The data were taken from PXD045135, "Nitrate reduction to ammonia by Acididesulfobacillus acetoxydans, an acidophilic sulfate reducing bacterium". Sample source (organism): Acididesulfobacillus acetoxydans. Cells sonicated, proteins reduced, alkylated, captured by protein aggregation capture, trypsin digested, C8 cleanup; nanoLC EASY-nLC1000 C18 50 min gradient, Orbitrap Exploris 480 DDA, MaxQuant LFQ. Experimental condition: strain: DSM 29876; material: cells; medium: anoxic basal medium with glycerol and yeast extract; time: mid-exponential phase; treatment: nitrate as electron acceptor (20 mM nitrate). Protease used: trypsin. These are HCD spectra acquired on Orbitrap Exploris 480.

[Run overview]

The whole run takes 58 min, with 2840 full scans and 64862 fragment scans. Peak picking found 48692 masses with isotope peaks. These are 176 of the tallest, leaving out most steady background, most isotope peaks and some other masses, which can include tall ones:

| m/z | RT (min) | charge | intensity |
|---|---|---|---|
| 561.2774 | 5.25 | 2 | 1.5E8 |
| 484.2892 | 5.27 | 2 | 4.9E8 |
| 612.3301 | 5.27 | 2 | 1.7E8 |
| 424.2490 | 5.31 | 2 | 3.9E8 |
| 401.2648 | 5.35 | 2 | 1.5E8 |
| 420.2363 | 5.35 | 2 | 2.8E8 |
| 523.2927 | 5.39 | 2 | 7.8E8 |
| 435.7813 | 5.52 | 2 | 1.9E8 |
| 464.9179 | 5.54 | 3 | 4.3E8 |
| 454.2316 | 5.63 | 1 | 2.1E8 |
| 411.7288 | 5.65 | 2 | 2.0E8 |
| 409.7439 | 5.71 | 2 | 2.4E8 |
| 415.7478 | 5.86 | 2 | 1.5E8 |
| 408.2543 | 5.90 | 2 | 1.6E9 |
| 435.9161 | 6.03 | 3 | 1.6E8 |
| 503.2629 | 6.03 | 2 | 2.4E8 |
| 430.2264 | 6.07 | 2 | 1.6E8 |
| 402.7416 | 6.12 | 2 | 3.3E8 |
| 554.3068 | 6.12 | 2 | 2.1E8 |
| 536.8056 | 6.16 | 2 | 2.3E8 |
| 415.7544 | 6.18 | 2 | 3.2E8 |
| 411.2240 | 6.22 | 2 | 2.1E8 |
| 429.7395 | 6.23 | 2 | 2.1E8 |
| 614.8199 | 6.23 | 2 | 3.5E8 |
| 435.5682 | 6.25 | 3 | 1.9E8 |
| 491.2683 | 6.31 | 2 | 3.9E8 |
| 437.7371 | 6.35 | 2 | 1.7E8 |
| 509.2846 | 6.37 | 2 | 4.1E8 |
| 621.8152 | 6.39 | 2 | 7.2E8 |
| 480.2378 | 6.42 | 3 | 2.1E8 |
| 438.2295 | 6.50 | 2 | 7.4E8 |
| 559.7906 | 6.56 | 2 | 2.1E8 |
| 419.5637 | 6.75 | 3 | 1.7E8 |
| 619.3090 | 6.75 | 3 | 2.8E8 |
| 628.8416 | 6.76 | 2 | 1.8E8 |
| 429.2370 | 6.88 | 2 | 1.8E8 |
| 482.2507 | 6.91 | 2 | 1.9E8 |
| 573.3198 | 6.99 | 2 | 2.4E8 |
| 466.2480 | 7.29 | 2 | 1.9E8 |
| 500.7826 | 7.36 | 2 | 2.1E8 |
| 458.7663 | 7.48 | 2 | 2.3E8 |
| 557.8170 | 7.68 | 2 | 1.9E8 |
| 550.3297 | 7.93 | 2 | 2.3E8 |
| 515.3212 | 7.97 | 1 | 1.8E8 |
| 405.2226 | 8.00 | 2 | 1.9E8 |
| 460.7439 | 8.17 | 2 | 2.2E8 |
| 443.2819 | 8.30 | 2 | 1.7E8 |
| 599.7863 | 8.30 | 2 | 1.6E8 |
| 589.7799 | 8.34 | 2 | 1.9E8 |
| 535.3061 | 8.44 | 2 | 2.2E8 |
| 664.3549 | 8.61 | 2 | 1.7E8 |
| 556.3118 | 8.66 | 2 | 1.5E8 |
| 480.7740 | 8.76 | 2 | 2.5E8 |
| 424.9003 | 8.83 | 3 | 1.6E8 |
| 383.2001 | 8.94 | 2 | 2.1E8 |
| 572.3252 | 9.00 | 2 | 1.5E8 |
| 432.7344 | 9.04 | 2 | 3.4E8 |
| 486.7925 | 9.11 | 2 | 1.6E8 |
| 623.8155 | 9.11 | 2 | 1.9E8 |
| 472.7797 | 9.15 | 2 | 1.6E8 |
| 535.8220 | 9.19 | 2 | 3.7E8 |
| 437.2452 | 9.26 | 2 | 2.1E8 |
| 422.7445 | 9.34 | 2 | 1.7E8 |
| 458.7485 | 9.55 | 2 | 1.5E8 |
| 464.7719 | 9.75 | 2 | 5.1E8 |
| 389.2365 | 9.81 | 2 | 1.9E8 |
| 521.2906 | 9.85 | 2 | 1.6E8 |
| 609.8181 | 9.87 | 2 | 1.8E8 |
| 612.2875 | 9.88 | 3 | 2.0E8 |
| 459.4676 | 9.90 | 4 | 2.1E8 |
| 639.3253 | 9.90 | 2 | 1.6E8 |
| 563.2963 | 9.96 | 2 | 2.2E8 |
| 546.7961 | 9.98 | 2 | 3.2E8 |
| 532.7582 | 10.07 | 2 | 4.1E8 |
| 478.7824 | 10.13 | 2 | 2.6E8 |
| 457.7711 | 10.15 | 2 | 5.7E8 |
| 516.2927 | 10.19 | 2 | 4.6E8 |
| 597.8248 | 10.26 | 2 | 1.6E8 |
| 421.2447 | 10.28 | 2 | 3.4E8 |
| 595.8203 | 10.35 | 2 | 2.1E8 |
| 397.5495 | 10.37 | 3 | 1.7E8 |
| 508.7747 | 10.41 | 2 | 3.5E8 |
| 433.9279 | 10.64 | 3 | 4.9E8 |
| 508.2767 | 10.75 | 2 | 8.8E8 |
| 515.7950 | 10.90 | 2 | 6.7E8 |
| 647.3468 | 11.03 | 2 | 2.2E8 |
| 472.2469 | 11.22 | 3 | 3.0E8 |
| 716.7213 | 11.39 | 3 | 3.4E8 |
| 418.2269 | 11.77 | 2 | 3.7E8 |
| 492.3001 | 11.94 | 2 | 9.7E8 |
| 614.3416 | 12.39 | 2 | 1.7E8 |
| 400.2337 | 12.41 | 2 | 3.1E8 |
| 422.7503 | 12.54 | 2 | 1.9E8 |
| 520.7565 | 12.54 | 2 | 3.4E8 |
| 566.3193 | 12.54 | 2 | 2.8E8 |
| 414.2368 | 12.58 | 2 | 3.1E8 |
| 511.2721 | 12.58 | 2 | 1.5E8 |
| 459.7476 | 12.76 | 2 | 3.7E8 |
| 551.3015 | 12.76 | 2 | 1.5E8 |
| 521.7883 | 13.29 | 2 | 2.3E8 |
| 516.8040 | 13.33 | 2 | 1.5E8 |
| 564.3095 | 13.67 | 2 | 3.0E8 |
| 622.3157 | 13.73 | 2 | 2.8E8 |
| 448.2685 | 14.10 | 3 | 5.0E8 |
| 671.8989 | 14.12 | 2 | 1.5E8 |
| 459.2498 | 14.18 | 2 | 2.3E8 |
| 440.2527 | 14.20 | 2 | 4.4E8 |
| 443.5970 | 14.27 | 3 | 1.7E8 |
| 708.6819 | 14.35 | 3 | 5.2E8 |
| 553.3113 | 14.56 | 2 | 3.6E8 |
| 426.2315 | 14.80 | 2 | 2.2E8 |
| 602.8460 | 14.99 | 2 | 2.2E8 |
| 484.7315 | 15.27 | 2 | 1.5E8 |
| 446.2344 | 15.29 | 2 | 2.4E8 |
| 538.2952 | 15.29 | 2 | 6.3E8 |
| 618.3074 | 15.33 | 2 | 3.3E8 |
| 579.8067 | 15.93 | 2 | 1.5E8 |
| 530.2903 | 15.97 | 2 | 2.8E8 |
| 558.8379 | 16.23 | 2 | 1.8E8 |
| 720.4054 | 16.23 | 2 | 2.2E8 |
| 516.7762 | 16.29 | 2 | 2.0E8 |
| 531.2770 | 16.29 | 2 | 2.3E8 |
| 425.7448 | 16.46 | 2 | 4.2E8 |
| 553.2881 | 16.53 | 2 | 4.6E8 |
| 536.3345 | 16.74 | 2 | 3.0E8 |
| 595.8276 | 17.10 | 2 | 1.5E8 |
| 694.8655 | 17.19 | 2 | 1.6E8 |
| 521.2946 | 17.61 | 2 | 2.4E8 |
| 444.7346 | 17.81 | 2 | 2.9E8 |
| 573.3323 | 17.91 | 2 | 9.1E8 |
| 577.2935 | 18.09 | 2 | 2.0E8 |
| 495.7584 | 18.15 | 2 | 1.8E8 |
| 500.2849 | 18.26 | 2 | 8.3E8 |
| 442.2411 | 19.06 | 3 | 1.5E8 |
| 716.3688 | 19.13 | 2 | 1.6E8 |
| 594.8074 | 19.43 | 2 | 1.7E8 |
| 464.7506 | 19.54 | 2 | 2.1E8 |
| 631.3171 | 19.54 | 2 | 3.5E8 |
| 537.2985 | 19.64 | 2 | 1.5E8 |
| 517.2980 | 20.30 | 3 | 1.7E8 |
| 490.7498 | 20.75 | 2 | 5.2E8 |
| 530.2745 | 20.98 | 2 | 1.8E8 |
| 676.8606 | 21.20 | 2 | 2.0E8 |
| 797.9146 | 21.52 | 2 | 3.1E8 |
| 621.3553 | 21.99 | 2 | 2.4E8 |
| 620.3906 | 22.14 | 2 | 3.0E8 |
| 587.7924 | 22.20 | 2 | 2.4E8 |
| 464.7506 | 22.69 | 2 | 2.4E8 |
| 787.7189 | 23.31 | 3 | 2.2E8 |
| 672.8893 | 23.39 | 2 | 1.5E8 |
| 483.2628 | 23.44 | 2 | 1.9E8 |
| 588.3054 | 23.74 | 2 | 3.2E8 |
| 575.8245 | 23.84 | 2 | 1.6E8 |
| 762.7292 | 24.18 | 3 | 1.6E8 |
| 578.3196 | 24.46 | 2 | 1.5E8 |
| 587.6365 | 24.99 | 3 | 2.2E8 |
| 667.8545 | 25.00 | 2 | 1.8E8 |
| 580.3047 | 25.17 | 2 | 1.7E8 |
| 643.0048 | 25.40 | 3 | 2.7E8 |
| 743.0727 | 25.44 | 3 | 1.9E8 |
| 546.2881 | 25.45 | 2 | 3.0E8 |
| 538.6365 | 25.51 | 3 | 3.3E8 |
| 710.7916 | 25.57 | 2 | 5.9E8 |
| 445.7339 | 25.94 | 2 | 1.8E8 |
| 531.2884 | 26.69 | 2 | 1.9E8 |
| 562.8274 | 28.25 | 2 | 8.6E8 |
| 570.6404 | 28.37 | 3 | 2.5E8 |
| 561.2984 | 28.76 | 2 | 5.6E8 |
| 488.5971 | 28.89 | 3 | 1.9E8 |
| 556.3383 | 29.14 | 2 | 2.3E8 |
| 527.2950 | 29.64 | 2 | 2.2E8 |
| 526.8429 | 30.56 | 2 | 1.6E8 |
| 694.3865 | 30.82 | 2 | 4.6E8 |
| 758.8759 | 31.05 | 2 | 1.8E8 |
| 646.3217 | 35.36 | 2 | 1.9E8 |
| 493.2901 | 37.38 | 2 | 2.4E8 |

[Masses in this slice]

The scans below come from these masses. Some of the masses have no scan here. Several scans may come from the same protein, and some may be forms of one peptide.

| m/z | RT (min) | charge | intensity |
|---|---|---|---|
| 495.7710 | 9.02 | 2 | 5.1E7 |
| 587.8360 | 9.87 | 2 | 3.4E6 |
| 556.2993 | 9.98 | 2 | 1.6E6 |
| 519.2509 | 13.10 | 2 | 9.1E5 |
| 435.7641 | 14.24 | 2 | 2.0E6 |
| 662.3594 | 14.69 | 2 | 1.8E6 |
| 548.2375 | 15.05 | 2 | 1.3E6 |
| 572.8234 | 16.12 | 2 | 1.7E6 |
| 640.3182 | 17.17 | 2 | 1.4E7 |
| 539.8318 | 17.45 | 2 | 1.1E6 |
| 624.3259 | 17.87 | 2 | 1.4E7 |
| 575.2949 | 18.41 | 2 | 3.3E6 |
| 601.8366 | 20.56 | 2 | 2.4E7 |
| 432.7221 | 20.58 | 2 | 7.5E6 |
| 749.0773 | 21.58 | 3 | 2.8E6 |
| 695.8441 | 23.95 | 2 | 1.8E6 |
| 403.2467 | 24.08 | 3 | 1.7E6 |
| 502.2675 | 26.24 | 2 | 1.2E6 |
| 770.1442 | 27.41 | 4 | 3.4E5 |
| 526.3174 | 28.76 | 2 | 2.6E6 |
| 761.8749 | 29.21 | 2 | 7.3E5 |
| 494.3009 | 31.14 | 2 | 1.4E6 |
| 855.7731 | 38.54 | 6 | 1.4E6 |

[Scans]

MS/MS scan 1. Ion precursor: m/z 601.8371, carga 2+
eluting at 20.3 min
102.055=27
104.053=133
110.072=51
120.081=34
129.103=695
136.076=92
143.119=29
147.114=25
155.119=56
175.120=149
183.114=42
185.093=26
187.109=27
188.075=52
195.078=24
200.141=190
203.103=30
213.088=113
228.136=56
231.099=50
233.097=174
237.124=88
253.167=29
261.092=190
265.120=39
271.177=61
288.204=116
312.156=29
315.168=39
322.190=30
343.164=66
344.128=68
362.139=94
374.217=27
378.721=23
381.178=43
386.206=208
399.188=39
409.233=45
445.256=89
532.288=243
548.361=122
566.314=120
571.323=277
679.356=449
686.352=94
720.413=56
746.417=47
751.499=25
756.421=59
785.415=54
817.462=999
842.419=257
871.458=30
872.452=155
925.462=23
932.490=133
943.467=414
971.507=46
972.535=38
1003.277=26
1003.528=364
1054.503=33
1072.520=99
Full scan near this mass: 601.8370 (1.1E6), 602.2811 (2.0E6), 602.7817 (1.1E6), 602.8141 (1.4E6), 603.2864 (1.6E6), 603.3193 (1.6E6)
Peaks accounted for: 817.462 (y7) | 1003.528 (y9) | 386.206 (b4) | 200.141 (b2) | 175.120 (y1) | 932.490 (y8) | 548.361 (y4) | 566.314 (y10(2+)) | 271.177 (b3) | 720.413 (y6) | 409.233 (y7(2+)) | 183.114 (b2-NH3) | 315.168 (KAD internal) | 120.081 (imm F) | 322.190 (y2) | 253.167 (b3-H2O)
Interpretation: AKADPGDIIFR [0.99]
From: ABC transporter (DEACI_0589, A0A8S0W3B1)
Looks chimeric with: METYFSGNVR (2+), giving 261.092 (b2) | 362.139 (b3) | 445.256 (y4) | 532.288 (y5) | 679.356 (y6) | 842.419 (y7) | 943.467 (y8)

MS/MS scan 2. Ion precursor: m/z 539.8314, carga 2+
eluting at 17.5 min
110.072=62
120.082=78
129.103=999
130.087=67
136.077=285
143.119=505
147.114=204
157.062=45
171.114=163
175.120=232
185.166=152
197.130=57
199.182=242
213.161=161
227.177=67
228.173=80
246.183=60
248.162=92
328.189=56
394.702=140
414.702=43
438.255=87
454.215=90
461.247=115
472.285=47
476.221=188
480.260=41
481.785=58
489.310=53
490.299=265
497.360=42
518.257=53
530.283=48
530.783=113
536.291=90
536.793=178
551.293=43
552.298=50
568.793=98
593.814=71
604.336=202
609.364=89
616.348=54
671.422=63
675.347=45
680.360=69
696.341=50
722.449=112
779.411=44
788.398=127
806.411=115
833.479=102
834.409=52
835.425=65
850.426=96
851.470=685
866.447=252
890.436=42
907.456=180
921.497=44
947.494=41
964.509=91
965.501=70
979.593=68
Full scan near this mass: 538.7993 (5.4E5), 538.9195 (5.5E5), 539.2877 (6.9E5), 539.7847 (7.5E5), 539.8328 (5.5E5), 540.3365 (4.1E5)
Peaks accounted for: 129.103 (y1-H2O) | 136.077 (imm Y) | 490.299 (y8(2+)) | 147.114 (y1) | 722.449 (y6) | 833.479 (b7) | 609.364 (y5) | 228.173 (b2) | 979.593 (y8) | 130.087 (y1-NH3) | 246.183 (y2) | 481.785 (y8-NH3(2+))
Interpretation: VKELSLYVK [0.99]
From: ABC transporter (DEACI_0589, A0A8S0W3B1)

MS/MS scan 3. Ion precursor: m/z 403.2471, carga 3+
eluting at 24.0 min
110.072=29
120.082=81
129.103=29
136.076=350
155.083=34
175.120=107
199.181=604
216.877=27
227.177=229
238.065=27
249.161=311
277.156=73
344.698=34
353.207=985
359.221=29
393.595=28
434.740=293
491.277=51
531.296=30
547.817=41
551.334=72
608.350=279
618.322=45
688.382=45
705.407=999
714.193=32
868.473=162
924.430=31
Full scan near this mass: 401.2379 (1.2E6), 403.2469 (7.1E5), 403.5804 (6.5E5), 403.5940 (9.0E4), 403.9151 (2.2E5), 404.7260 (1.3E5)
Peaks accounted for: 705.407 (y6) | 353.207 (y6(2+)) | 199.181 (a2) | 136.076 (imm Y) | 249.161 (IY-CO internal) | 434.740 (y7(2+)) | 608.350 (y5) | 227.177 (b2) | 868.473 (y7) | 175.120 (y1) | 120.082 (imm F) | 277.156 (IY internal) | 551.334 (y4) | 491.277 (y8(2+)) | 688.382 (y6-NH3) | 547.817 (y9(2+)) | 155.083 (PG internal) | 344.698 (y6-NH3(2+)) | 531.296 (PGFTK internal)
Interpretation: LLIYPGFTKR [0.99]
From: Patatin/Phospholipase A2-related protein (DEACI_0855, A0A8S0XCP9)

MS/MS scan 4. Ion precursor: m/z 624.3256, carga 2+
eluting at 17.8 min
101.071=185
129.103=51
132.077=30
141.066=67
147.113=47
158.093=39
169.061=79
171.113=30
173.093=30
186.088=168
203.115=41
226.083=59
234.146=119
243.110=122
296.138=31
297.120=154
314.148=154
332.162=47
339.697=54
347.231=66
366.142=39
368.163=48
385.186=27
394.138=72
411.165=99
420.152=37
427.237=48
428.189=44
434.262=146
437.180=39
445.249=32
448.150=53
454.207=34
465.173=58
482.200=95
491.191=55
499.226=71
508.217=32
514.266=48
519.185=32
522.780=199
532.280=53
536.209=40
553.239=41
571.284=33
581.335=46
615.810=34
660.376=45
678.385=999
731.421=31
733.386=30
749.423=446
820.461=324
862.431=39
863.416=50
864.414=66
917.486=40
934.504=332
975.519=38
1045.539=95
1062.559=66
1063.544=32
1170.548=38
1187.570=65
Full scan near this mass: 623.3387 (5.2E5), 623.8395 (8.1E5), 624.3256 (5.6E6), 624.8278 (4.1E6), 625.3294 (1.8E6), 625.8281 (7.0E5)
Peaks accounted for: 678.385 (y6) | 749.423 (y7) | 934.504 (y9) | 820.461 (y8) | 522.780 (y10-H2O(2+)) | 101.071 (imm Q) | 186.088 (b2) | 314.148 (b3) | 297.120 (b3-NH3) | 434.262 (y4) | 243.110 (NQ internal) | 234.146 (y2) | 411.165 (b4-NH3) | 482.200 (b5-NH3) | 1045.539 (y10-NH3) | 169.061 (b2-NH3) | 499.226 (b5) | 347.231 (y3) | 1062.559 (y10) | 339.697 (y6(2+)) | 532.280 (PFSLS internal) | 129.103 (y1-H2O) | 147.113 (y1) | 332.162 (PFS internal) | 581.335 (y5) | 660.376 (y6-H2O) | 428.189 (b4) | 553.239 (b6-NH3) | 917.486 (y9-NH3) | 158.093 (a2) | 615.810 (precursor-NH3(2+)) | 445.249 (PFSL internal) | 296.138 (b3-H2O) | 385.186 (QNAA internal)
Interpretation: ANQNAAPFSLSK [0.99]
From: Hut operon positive regulatory protein (DEACI_0873, A0A8S0WWE3)

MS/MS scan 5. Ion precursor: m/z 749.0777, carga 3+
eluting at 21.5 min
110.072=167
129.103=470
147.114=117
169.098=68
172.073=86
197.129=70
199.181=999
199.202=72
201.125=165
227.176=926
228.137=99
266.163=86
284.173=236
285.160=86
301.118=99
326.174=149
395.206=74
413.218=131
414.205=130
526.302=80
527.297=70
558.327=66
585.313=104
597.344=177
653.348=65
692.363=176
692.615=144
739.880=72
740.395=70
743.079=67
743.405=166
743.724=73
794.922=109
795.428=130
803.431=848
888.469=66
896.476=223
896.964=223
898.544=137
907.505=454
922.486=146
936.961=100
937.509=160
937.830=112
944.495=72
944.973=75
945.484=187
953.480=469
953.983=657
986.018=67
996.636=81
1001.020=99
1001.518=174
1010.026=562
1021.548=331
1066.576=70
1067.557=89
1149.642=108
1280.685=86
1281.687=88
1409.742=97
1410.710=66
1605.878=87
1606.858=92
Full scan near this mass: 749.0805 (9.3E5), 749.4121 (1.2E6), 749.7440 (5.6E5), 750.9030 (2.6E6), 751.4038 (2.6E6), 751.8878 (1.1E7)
Peaks accounted for: 199.181 (a2) | 227.176 (b2) | 803.431 (y14(2+)) | 953.983 (y17(2+) iso1) | 1010.026 (y18(2+)) | 129.103 (y1-H2O) | 953.480 (y17(2+)) | 907.505 (y8) | 1021.548 (y9) | 284.173 (y2) | 597.344 (y5) | 1001.518 (y18-NH3(2+)) | 110.072 (imm H) | 743.405 (precursor-NH3(3+)) | 326.174 (EPV internal) | 413.218 (y3) | 795.428 (y14-NH3(2+) iso1) | 147.114 (y1) | 794.922 (y14-NH3(2+)) | 1149.642 (y10) | 585.313 (PVEMK internal) | 301.118 (NGE internal) | 1001.020 (y18-H2O(2+)) | 228.137 (IN internal) | 1409.742 (y12) | 1281.687 (y11 iso1) | 1280.685 (y11) | 266.163 (y2-H2O) | 285.160 (ING internal) | 172.073 (NG internal) | 526.302 (y4) | 944.973 (y17-NH3(2+)) | 395.206 (y3-H2O) | 197.129 (PV internal) | 1066.576 (y19(2+)) | 743.079 (precursor-H2O(3+))
Interpretation: ILINGEPVEMKNPNVAIEHK [0.99]
From: ABC transporter (DEACI_0589, A0A8S0W3B1)

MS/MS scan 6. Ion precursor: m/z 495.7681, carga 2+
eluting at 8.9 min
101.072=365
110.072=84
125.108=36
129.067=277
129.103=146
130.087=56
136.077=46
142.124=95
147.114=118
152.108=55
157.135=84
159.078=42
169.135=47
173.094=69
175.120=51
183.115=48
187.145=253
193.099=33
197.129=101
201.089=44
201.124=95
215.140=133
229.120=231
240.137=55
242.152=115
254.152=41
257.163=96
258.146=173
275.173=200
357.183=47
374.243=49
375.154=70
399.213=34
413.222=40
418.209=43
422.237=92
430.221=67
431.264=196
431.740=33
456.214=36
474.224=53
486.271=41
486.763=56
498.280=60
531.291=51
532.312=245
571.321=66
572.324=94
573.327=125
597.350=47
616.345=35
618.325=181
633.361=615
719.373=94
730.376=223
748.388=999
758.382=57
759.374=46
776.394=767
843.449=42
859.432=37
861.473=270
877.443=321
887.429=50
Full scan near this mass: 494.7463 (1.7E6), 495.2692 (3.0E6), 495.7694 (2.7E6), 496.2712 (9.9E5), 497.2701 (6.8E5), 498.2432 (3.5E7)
Peaks accounted for: 776.394 (y7) | 101.072 (imm Q) | 877.443 (y8) | 187.145 (a2) | 618.325 (y5) | 215.140 (b2) | 573.327 (b6) | 197.129 (b2-H2O) | 719.373 (y6) | 430.221 (y8-H2O(2+)) | 758.382 (y7-H2O) | 486.763 (precursor-H2O(2+)) | 531.291 (y4) | 759.374 (y7-NH3) | 418.209 (y3) | 254.152 (b3-H2O) | 859.432 (y8-H2O)
Interpretation: LTGTSLRDQ [0.99]
From: ABC transporter (DEACI_0905, A0A8S0XCN9)
Looks chimeric with: GALDTTGVQK (2+), giving 129.067 (b2) | 147.114 (y1) | 242.152 (b3) | 275.173 (y2) | 374.243 (y3) | 431.264 (y4) | 532.312 (y5) | 633.361 (y6) | 748.388 (y7) | 861.473 (y8)

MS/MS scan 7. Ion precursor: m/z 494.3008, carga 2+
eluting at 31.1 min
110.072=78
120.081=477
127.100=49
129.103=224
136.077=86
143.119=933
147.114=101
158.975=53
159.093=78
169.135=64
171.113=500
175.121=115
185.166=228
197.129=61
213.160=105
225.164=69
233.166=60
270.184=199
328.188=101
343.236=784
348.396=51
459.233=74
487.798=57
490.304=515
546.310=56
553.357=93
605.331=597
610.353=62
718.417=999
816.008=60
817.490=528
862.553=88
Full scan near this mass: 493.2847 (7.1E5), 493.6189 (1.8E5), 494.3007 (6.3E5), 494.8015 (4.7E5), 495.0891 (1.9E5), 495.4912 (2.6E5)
Peaks accounted for: 718.417 (y6) | 143.119 (a2) | 343.236 (y3) | 605.331 (y5) | 817.490 (y7) | 490.304 (y4) | 171.113 (b2) | 120.081 (imm F) | 185.166 (LV-CO internal) | 129.103 (y1-H2O) | 270.184 (b3) | 213.160 (LV internal) | 147.114 (y1) | 328.188 (VLD internal) | 169.135 (PV-CO internal) | 197.129 (PV internal)
Interpretation: GLVLDFPVK [0.99]
From: ABC transporter (DEACI_0589, A0A8S0W3B1)

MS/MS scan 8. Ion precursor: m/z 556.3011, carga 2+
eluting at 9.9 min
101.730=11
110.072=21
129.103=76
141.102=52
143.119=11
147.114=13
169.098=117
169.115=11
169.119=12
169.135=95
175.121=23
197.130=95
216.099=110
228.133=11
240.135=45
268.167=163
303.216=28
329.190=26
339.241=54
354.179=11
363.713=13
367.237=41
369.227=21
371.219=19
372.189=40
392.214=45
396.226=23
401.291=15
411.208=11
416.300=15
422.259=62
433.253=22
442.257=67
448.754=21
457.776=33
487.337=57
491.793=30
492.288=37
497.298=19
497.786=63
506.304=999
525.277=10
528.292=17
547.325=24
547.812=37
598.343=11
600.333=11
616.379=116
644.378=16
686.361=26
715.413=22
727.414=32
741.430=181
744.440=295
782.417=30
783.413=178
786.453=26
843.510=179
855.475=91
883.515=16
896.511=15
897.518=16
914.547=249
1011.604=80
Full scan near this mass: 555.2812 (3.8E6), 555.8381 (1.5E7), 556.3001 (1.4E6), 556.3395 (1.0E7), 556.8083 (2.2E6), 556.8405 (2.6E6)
Peaks accounted for: 783.413 (b8) | 216.099 (b2) | 392.214 (y8(2+)) | 686.361 (y7) | 329.190 (y3) | 175.121 (y1) | 448.754 (y9(2+)) | 528.292 (y5) | 897.518 (y9 iso1) | 896.511 (y9)
Interpretation: TNLPSAAQPGR [0.90]
From: FHA domain-containing protein (DEACI_0834, A0A8S0Y025)
Looks chimeric with: VPAVQEAIRK (2+), giving 147.114 (y1) | 197.130 (b2) | 268.167 (b3) | 303.216 (y2) | 367.237 (b4) | 416.300 (y3) | 487.337 (y4) | 616.379 (y5) | 744.440 (y6) | 843.510 (y7) | 914.547 (y8) | 1011.604 (y9)

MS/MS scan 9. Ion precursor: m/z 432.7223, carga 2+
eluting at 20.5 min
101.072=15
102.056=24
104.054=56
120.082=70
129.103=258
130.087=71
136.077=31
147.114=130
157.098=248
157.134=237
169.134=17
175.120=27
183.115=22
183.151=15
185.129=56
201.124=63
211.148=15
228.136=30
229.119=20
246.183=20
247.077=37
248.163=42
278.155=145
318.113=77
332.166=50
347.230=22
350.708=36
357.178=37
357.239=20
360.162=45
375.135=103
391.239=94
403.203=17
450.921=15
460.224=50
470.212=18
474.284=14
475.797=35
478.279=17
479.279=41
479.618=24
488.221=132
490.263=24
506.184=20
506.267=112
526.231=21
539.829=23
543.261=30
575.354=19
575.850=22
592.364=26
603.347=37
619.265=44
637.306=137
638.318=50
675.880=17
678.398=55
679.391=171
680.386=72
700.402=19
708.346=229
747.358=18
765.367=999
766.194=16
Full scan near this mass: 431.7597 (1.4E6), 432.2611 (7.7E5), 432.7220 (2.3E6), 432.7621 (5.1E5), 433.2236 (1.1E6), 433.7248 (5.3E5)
Peaks accounted for: 765.367 (y7) | 129.103 (a2) | 157.098 (b2) | 708.346 (y6) | 278.155 (y2) | 637.306 (y5) | 147.114 (y1) | 506.267 (y4) | 375.135 (GAMD internal) | 391.239 (y3) | 318.113 (AMD internal) | 130.087 (y1-NH3) | 201.124 (DL-CO internal) | 104.054 (imm M) | 360.162 (MDL internal) | 247.077 (MD internal) | 228.136 (b3) | 229.119 (DL internal) | 747.358 (y7-H2O)
Interpretation: VGAMDLMK [0.99]
From: Hut operon positive regulatory protein (DEACI_0873, A0A8S0WWE3)

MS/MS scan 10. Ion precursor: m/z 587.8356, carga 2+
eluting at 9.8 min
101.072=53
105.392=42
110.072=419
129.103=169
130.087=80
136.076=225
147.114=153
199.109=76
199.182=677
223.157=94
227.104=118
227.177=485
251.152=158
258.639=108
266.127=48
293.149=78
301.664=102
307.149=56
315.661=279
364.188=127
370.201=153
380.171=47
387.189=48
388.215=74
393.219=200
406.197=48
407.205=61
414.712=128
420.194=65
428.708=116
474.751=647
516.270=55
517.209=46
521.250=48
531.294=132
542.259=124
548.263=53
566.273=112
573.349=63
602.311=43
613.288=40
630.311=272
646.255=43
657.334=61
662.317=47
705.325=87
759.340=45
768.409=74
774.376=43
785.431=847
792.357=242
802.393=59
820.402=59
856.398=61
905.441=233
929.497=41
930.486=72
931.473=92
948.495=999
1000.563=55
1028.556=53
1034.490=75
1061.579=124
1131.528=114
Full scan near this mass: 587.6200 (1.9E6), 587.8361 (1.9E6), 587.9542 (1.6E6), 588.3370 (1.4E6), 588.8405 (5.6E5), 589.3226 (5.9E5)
Peaks accounted for: 948.495 (y8) | 785.431 (y7) | 199.182 (a2) | 474.751 (y8(2+)) | 227.177 (b2) | 136.076 (imm Y) | 393.219 (y7(2+)) | 129.103 (y1-H2O) | 147.114 (y1) | 531.294 (y9(2+)) | 1061.579 (y9) | 931.473 (y8-NH3) | 130.087 (y1-NH3) | 768.409 (y7-NH3) | 930.486 (y8-H2O) | 573.349 (y5) | 1000.563 (a9) | 1028.556 (b9) | 929.497 (b8)
Interpretation: IIYPDRGNVK [0.99]
From: ABC transporter (DEACI_0198, A0A8S0WDU9)
Looks chimeric with: HLHQNPELSYHEEK (3+), giving 251.152 (b2) | 388.215 (b3) | 516.270 (b4) | 542.259 (y4) | 630.311 (b5) | 705.325 (y5) | 792.357 (y6) | 905.441 (y7) | 1034.490 (y8)

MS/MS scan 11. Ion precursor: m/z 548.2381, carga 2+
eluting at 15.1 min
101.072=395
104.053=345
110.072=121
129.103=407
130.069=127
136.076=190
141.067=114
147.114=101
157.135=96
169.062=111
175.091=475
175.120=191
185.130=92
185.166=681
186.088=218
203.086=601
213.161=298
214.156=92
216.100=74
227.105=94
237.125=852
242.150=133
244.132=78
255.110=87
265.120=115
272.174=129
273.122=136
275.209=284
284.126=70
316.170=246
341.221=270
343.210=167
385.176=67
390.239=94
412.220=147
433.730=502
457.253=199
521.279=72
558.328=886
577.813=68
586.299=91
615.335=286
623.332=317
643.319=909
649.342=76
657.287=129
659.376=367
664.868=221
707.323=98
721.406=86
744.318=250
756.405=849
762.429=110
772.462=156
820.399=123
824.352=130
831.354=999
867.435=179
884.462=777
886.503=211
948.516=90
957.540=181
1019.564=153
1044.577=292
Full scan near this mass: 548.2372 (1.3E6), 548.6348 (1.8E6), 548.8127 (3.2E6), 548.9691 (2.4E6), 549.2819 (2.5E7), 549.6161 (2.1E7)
Peaks accounted for: 831.354 (y7) | 237.125 (a2) | 104.053 (imm M) | 744.318 (y6) | 175.120 (y1) | 136.076 (imm Y) | 657.287 (y5) | 265.120 (b2)
Interpretation: TYSSGMYMR [0.99]
From: ABC transporter (DEACI_0198, A0A8S0WDU9)
Looks chimeric with: VIQLGENPAR (2+), giving 213.161 (b2) | 341.221 (b3) | 343.210 (y3) | 457.253 (y4) | 586.299 (y5) | 643.319 (y6) | 756.405 (y7) | 884.462 (y8)

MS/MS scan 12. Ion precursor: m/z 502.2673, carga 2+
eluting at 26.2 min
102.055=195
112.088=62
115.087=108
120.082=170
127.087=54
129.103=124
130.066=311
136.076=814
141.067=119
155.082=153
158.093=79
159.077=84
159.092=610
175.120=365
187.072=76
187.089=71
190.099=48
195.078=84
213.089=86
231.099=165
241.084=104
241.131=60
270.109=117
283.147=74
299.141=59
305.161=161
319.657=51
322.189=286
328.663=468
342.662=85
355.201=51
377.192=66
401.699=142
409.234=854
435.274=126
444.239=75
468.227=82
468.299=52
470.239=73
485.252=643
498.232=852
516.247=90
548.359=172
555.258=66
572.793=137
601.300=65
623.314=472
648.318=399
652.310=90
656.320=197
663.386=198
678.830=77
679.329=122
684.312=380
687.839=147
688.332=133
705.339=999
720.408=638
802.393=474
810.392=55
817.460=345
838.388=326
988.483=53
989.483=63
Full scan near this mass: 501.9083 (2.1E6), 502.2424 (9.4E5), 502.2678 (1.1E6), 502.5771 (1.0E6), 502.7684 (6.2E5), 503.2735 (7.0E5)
Against scan 1, the neutral mass is about 199.14 Da lighter. Recurring here: scan 1's y1, y2, y4, y6, y7 and y7(2+). Moved by the same mass: scan 1's b4 to 187.072 (b2 here).
Peaks accounted for: 409.234 (y7(2+)) | 720.408 (y6) | 175.120 (y1) | 817.460 (y7) | 322.189 (y2) | 663.386 (y5) | 548.359 (y4) | 120.082 (imm F) | 305.161 (y2-NH3) | 435.274 (y3) | 270.109 (DPG internal) | 159.077 (a2) | 158.093 (y1-NH3) | 187.072 (b2) | 112.088 (imm R-NH3)
Interpretation: ADPGDIIFR [0.99]
From: ABC transporter (DEACI_0589, A0A8S0W3B1)
Looks chimeric with: EETRWPGYYFR (3+), giving 485.252 (y3) | 516.247 (b4) | 648.318 (y4) | 705.339 (y5) | 802.393 (y6)

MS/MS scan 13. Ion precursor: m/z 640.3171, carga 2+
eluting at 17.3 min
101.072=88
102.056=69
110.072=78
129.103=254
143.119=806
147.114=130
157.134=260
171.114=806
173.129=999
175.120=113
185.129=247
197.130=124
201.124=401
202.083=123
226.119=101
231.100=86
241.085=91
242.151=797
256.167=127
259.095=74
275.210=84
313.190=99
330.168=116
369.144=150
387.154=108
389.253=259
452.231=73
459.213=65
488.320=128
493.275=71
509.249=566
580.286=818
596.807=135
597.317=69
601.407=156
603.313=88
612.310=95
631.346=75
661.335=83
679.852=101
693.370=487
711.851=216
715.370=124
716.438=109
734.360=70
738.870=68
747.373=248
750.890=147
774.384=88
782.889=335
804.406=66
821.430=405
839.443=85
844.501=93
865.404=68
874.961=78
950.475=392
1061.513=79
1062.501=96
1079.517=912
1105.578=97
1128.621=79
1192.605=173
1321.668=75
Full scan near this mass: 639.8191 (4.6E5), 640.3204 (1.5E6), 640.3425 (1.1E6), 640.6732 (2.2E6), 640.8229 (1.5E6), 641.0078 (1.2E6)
Peaks accounted for: 173.129 (a2) | 1079.517 (y10) | 580.286 (y6) | 509.249 (y5) | 693.370 (y7) | 821.430 (y8) | 201.124 (b2) | 950.475 (y9) | 157.134 (LA-CO internal) | 185.129 (LA internal) | 369.144 (EEQ-H2O internal) | 330.168 (b3) | 175.120 (y1) | 387.154 (EEQ internal) | 313.190 (QLA internal) | 241.085 (EE-H2O internal) | 101.072 (imm Q) | 231.100 (EE-CO internal) | 1061.513 (y10-H2O) | 259.095 (EE internal) | 452.231 (y4) | 102.056 (imm E) | 804.406 (y8-NH3) | 459.213 (b4)
Interpretation: TVEEQLAGGGYR [0.90]
From: Hut operon positive regulatory protein (DEACI_0873, A0A8S0WWE3)
Looks chimeric with: GLALAATESNM[+15.9949]QDLVNKK (3+), giving 147.114 (y1) | 171.114 (b2) | 242.151 (b3) | 275.210 (y2) | 389.253 (y3) | 488.320 (y4) | 601.407 (y5) | 716.438 (y6) | 1105.578 (y9) | 1192.605 (y10)

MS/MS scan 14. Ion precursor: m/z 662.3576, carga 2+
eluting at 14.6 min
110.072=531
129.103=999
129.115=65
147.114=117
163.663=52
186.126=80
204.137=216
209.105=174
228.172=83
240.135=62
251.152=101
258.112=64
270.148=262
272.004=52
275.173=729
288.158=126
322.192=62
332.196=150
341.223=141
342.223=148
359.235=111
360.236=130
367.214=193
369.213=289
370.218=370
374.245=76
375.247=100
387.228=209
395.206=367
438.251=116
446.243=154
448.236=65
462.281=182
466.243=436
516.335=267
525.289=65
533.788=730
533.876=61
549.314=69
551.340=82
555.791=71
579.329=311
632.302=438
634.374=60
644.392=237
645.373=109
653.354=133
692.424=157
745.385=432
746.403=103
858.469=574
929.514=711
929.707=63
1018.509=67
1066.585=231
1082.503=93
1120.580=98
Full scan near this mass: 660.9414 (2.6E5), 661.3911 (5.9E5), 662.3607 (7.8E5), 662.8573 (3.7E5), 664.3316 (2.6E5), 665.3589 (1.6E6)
Peaks accounted for: 129.103 (y1-H2O) | 533.788 (y11(2+)) | 275.173 (y3) | 929.514 (y10) | 858.469 (y9) | 110.072 (imm H) | 632.302 (y7) | 466.243 (b5) | 745.385 (y8) | 395.206 (b4) | 579.329 (b6) | 1066.585 (y11) | 204.137 (y2) | 367.214 (a4) | 209.105 (HA internal) | 692.424 (b7) | 446.243 (y5) | 332.196 (y4) | 653.354 (precursor-H2O(2+)) | 147.114 (y1) | 438.251 (a5) | 251.152 (IH internal) | 1120.580 (b12) | 186.126 (y2-H2O) | 448.236 (b5-H2O) | 240.135 (b3-H2O) | 322.192 (IHA internal)
Interpretation: GSIHALLGENGAGK [0.99]
From: ABC transporter (DEACI_0589, A0A8S0W3B1)

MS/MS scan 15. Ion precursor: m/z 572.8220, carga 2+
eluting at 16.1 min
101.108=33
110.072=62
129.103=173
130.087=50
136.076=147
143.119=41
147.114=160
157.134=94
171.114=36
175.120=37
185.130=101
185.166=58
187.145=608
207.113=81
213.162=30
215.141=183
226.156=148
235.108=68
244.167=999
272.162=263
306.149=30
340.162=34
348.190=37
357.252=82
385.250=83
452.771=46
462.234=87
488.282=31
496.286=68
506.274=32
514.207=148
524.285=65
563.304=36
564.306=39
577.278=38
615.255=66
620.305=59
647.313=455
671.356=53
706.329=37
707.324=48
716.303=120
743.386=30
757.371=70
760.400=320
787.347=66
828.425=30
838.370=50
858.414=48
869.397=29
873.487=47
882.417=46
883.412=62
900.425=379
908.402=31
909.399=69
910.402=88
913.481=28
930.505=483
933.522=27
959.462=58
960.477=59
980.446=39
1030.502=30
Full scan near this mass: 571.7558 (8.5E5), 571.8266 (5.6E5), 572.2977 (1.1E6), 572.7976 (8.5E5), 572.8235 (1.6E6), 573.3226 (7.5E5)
Peaks accounted for: 244.167 (a3) | 187.145 (a2) | 930.505 (y10) | 647.313 (y7) | 760.400 (y8) | 272.162 (b3) | 215.141 (b2) | 129.103 (y1-H2O) | 147.114 (y1) | 462.234 (y5) | 385.250 (b4) | 357.252 (a4) | 130.087 (y1-NH3) | 873.487 (y9) | 143.119 (LG-CO internal) | 564.306 (precursor-NH3(2+)) | 348.190 (y4) | 171.114 (LG internal) | 101.108 (imm K) | 913.481 (y10-NH3)
Interpretation: TLGLIGQNGSGK [0.99]
From: ABC transporter (DEACI_0198, A0A8S0WDU9)

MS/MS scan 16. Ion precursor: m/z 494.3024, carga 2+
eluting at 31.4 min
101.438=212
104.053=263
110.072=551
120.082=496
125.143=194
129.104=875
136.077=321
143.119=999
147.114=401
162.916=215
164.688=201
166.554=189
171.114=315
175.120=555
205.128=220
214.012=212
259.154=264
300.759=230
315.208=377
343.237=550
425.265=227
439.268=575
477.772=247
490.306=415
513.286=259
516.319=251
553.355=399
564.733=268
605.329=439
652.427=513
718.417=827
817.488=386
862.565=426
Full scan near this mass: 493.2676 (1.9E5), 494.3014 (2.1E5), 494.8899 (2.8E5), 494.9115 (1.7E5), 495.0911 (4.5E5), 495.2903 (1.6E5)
Same precursor as scan 7 and at about the same time. The peaks in common include scan 7's b2, y1, y3, y4, y5, y6 and y7.
Peaks accounted for: 143.119 (a2) | 129.104 (y1-H2O) | 718.417 (y6) | 343.237 (y3) | 120.082 (imm F) | 605.329 (y5) | 490.306 (y4) | 147.114 (y1) | 817.488 (y7) | 171.114 (b2)
Interpretation: GLVLDFPVK [0.99]
From: ABC transporter (DEACI_0589, A0A8S0W3B1)

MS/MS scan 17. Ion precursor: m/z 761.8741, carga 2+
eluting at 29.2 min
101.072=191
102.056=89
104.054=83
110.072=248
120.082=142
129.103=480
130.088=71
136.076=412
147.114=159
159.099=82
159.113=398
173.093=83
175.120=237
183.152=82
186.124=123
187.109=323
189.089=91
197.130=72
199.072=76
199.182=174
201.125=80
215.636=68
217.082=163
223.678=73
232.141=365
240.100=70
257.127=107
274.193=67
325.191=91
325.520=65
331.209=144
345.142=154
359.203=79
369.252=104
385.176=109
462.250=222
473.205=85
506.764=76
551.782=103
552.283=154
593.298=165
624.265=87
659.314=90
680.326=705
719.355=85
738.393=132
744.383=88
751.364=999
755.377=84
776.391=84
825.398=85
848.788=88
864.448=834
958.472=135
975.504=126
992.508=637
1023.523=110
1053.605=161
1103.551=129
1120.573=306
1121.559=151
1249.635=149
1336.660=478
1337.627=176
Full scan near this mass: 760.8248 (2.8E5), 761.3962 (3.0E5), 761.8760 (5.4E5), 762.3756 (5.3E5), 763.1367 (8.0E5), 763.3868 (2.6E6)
Peaks accounted for: 751.364 (y7) | 864.448 (y8) | 680.326 (y6) | 992.508 (y9) | 1336.660 (y12) | 159.113 (a2) | 232.141 (y2) | 187.109 (b2) | 1120.573 (y10) | 175.120 (y1) | 462.250 (y4) | 101.072 (imm Q) | 593.298 (y5) | 217.082 (SE internal) | 552.283 (y10-NH3(2+)) | 345.142 (SEQ internal) | 331.209 (y3) | 1103.551 (y10-NH3) | 385.176 (b4-H2O) | 257.127 (QQ internal) | 551.782 (y10-H2O(2+)) | 189.089 (SE-CO internal) | 659.314 (b6) | 102.056 (imm E) | 473.205 (SEQQ internal) | 104.054 (imm M) | 199.072 (SE-H2O internal)
Interpretation: SVSEQQLASMMVGR [0.99]
From: ABC transporter (DEACI_0589, A0A8S0W3B1)

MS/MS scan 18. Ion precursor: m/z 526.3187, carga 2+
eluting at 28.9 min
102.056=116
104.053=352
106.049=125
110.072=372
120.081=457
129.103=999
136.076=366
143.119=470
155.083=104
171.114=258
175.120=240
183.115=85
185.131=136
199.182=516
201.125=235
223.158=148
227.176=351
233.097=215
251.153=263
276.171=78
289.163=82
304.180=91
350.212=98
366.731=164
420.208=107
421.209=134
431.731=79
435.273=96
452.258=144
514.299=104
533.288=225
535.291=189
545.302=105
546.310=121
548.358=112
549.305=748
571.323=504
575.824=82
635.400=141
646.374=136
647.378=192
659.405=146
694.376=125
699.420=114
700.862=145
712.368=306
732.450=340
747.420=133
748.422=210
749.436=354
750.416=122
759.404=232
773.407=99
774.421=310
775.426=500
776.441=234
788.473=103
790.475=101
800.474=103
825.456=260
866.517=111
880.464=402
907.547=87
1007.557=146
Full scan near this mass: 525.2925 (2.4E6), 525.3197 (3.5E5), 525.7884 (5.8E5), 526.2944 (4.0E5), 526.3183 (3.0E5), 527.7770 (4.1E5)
Compared with scan 3, this peptide measures about 156.10 Da lighter. Recurring here: scan 3's b2. Shifted by that mass: scan 3's y6 to 549.305 (y5 here), y7 to 712.368 (y6 here).
Peaks accounted for: 129.103 (y1-H2O) | 549.305 (y5) | 199.182 (a2) | 120.081 (imm F) | 136.076 (imm Y) | 227.176 (b2) | 712.368 (y6) | 825.456 (y7)
Interpretation: LLIYPGFTK [0.98]
From: Patatin/Phospholipase A2-related protein (DEACI_0855, A0A8S0XCP9)
Looks chimeric with: HLALILDTKGPEIR (3+), giving 175.120 (y1) | 251.153 (b2) | 435.273 (b4) | 514.299 (y4) | 548.358 (b5) | 571.323 (y5) | 699.420 (y6)

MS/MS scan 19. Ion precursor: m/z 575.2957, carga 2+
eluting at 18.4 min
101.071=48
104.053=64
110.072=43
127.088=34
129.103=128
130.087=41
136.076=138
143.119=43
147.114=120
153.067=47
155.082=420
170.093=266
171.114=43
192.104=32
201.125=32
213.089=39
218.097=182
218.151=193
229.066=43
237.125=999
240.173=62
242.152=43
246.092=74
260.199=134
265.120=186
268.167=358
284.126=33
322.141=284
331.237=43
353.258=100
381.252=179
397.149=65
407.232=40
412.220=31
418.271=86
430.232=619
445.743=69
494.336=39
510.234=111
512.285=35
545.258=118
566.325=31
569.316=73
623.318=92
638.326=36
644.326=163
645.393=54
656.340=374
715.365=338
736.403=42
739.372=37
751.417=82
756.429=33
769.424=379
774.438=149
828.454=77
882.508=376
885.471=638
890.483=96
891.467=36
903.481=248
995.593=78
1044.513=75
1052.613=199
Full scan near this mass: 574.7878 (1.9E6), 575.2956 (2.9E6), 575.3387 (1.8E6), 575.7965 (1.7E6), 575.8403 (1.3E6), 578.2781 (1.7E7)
Peaks accounted for: 237.125 (a2) | 885.471 (y9) | 430.232 (y4) | 715.365 (y7) | 322.141 (b3) | 218.151 (y2) | 265.120 (b2) | 644.326 (y6) | 136.076 (imm Y) | 129.103 (y1-H2O) | 147.114 (y1) | 545.258 (y5) | 828.454 (y8) | 143.119 (GL-CO internal) | 242.152 (GLA internal) | 171.114 (GL internal) | 130.087 (y1-NH3) | 213.089 (DP internal) | 284.126 (PDA internal) | 201.125 (y2-NH3) | 412.220 (y4-H2O)
Interpretation: TYGLAVDPDAK [0.99]
From: ABC transporter (DEACI_0589, A0A8S0W3B1)
Looks chimeric with: NMEENLSLAK (2+), giving 246.092 (b2) | 331.237 (y3) | 418.271 (y4) | 645.393 (y6) | 774.438 (y7) | 903.481 (y8)

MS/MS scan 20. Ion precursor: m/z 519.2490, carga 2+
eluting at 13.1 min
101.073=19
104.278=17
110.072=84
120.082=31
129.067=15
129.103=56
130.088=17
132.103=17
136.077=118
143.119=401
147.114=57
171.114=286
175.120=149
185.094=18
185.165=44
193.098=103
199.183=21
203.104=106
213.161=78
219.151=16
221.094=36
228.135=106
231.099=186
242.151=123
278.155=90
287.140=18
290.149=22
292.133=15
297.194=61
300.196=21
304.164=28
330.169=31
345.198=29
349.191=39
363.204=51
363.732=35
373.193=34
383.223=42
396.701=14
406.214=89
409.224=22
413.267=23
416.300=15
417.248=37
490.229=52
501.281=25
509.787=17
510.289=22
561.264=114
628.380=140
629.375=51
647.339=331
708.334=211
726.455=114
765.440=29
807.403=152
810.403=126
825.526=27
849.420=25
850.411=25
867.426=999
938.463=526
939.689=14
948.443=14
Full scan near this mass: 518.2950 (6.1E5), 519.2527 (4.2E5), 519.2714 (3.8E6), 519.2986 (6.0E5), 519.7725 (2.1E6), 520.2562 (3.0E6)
Peaks accounted for: 708.334 (y6) | 231.099 (b2) | 807.403 (y7) | 175.120 (y1) | 561.264 (y5) | 203.104 (a2) | 490.229 (y4) | 330.169 (b3) | 120.082 (imm F) | 290.149 (y2)
Interpretation: TEVFAAEDR [0.99]
From: ABC transporter (DEACI_0198, A0A8S0WDU9)
Looks chimeric with: VAGYETIER (2+), giving 171.114 (b2) | 228.135 (b3) | 304.164 (y2) | 417.248 (y3) | 647.339 (y5) | 810.403 (y6) | 867.426 (y7) | 938.463 (y8)

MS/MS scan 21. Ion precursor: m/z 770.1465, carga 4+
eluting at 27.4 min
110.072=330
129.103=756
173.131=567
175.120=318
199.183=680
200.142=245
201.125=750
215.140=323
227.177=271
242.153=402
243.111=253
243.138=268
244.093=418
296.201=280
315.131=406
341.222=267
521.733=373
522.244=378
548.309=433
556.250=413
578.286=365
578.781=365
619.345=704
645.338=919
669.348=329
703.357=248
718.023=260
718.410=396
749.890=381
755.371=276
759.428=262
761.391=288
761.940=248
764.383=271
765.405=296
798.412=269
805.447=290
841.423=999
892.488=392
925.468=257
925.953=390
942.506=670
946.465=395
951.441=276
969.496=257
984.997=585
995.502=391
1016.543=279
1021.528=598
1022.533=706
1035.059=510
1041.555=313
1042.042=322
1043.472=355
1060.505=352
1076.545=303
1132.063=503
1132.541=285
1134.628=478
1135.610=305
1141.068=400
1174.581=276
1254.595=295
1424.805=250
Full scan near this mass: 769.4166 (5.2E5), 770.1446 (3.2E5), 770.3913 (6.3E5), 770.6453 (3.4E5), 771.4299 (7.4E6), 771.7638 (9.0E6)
Peaks accounted for: 841.423 (y7) | 201.125 (b2) | 1022.533 (b10-H2O) | 173.131 (a2) | 556.250 (y4) | 242.153 (GIA internal) | 110.072 (imm H) | 175.120 (y1) | 296.201 (b3-H2O) | 798.412 (y21(3+)) | 718.023 (y19(3+)) | 925.468 (y16(2+)) | 243.111 (NGA internal)
Interpretation: ISINGAELQNTSPHYVVENGIATIHEDR [0.90]
From: ABC transporter (DEACI_0589, A0A8S0W3B1)

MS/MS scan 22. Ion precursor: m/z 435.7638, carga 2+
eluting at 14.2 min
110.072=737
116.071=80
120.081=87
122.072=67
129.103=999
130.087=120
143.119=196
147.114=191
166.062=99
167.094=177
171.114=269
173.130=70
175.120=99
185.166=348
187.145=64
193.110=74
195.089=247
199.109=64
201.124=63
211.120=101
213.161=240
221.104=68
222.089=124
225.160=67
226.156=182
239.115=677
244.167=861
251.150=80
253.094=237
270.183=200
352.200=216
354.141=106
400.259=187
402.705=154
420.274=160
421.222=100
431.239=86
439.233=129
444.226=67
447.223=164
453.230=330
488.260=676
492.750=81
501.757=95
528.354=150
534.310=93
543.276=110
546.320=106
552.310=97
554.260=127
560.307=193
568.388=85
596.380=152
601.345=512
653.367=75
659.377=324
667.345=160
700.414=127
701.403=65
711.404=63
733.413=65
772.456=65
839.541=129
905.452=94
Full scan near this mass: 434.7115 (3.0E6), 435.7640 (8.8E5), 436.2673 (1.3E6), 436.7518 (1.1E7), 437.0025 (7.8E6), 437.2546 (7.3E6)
Peaks accounted for: 488.260 (y6) | 601.345 (y7) | 171.114 (b2) | 270.183 (b3) | 143.119 (a2) | 700.414 (y8) | 175.120 (y1) | 431.239 (y5)
Interpretation: GLVLGAGGAR [0.99]
From: Patatin/Phospholipase A2-related protein (DEACI_0855, A0A8S0XCP9)
Looks chimeric with: THLSLTHDPTLKGVPK (4+), giving 147.114 (y1) | 239.115 (b2) | 244.167 (y2) | 352.200 (b3) | 400.259 (y4) | 439.233 (b4) | 528.354 (y5) | 653.367 (b6) | 839.541 (y8) | 905.452 (b8)

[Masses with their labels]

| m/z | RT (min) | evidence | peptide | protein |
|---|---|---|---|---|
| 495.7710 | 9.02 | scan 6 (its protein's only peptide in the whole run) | LTGTSLRDQ | ABC transporter (A0A8S0XCN9) (rests on one peptide) |
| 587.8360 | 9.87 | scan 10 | IIYPDRGNVK | ABC transporter (A0A8S0WDU9) |
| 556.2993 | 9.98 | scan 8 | TNLPSAAQPGR | FHA domain-containing protein (A0A8S0Y025) |
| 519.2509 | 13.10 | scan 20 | TEVFAAEDR | ABC transporter (A0A8S0WDU9) |
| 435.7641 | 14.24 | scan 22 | GLVLGAGGAR | Patatin/Phospholipase A2-related protein (A0A8S0XCP9) |
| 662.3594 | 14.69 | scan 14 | GSIHALLGENGAGK | ABC transporter (A0A8S0W3B1) |
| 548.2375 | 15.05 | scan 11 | TYSSGMYMR | ABC transporter (A0A8S0WDU9) |
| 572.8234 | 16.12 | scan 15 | TLGLIGQNGSGK | ABC transporter (A0A8S0WDU9) |
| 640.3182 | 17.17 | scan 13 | TVEEQLAGGGYR | Hut operon positive regulatory protein (A0A8S0WWE3) |
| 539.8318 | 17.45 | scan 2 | VKELSLYVK | ABC transporter (A0A8S0W3B1) |
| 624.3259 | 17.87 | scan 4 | ANQNAAPFSLSK | Hut operon positive regulatory protein (A0A8S0WWE3) |
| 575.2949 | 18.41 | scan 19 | TYGLAVDPDAK | ABC transporter (A0A8S0W3B1) |
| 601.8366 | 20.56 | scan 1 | AKADPGDIIFR | ABC transporter (A0A8S0W3B1) |
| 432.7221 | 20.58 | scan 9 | VGAMDLMK | Hut operon positive regulatory protein (A0A8S0WWE3) |
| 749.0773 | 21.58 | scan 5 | ILINGEPVEMKNPNVAIEHK | ABC transporter (A0A8S0W3B1) |
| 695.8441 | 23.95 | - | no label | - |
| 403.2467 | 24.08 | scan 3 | LLIYPGFTKR | Patatin/Phospholipase A2-related protein (A0A8S0XCP9) |
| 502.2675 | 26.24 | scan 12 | ADPGDIIFR | ABC transporter (A0A8S0W3B1) |
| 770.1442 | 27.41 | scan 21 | ISINGAELQNTSPHYVVENGIATIHEDR | ABC transporter (A0A8S0W3B1) |
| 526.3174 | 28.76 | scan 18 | LLIYPGFTK | Patatin/Phospholipase A2-related protein (A0A8S0XCP9) |
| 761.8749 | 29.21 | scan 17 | SVSEQQLASMMVGR | ABC transporter (A0A8S0W3B1) |
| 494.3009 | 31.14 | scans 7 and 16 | GLVLDFPVK | ABC transporter (A0A8S0W3B1) |
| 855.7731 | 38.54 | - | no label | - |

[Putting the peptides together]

- Scans 1, 2, 5, 7, 12, 14, 16, 17, 19 and 21: 9 peptides of ABC transporter (DEACI_0589, A0A8S0W3B1). These scans cover residues 34-47, 65-84, 132-142, 231-244, 253-263, 278-286, 319-346 and 350-358 of its 512 residues.
- Scans 3, 18 and 22: 3 peptides of Patatin/Phospholipase A2-related protein (DEACI_0855, A0A8S0XCP9). These scans cover residues 5-14 and 60-69 of its 253 residues.
- Scans 4, 9 and 13: 3 peptides of Hut operon positive regulatory protein (DEACI_0873, A0A8S0WWE3). These scans cover residues 2-13, 29-40 and 46-53 of its 153 residues.
- Scans 10, 11, 15 and 20: 4 peptides of ABC transporter (DEACI_0198, A0A8S0WDU9). These scans cover residues 54-65, 75-84, 146-154 and 239-247 of its 443 residues.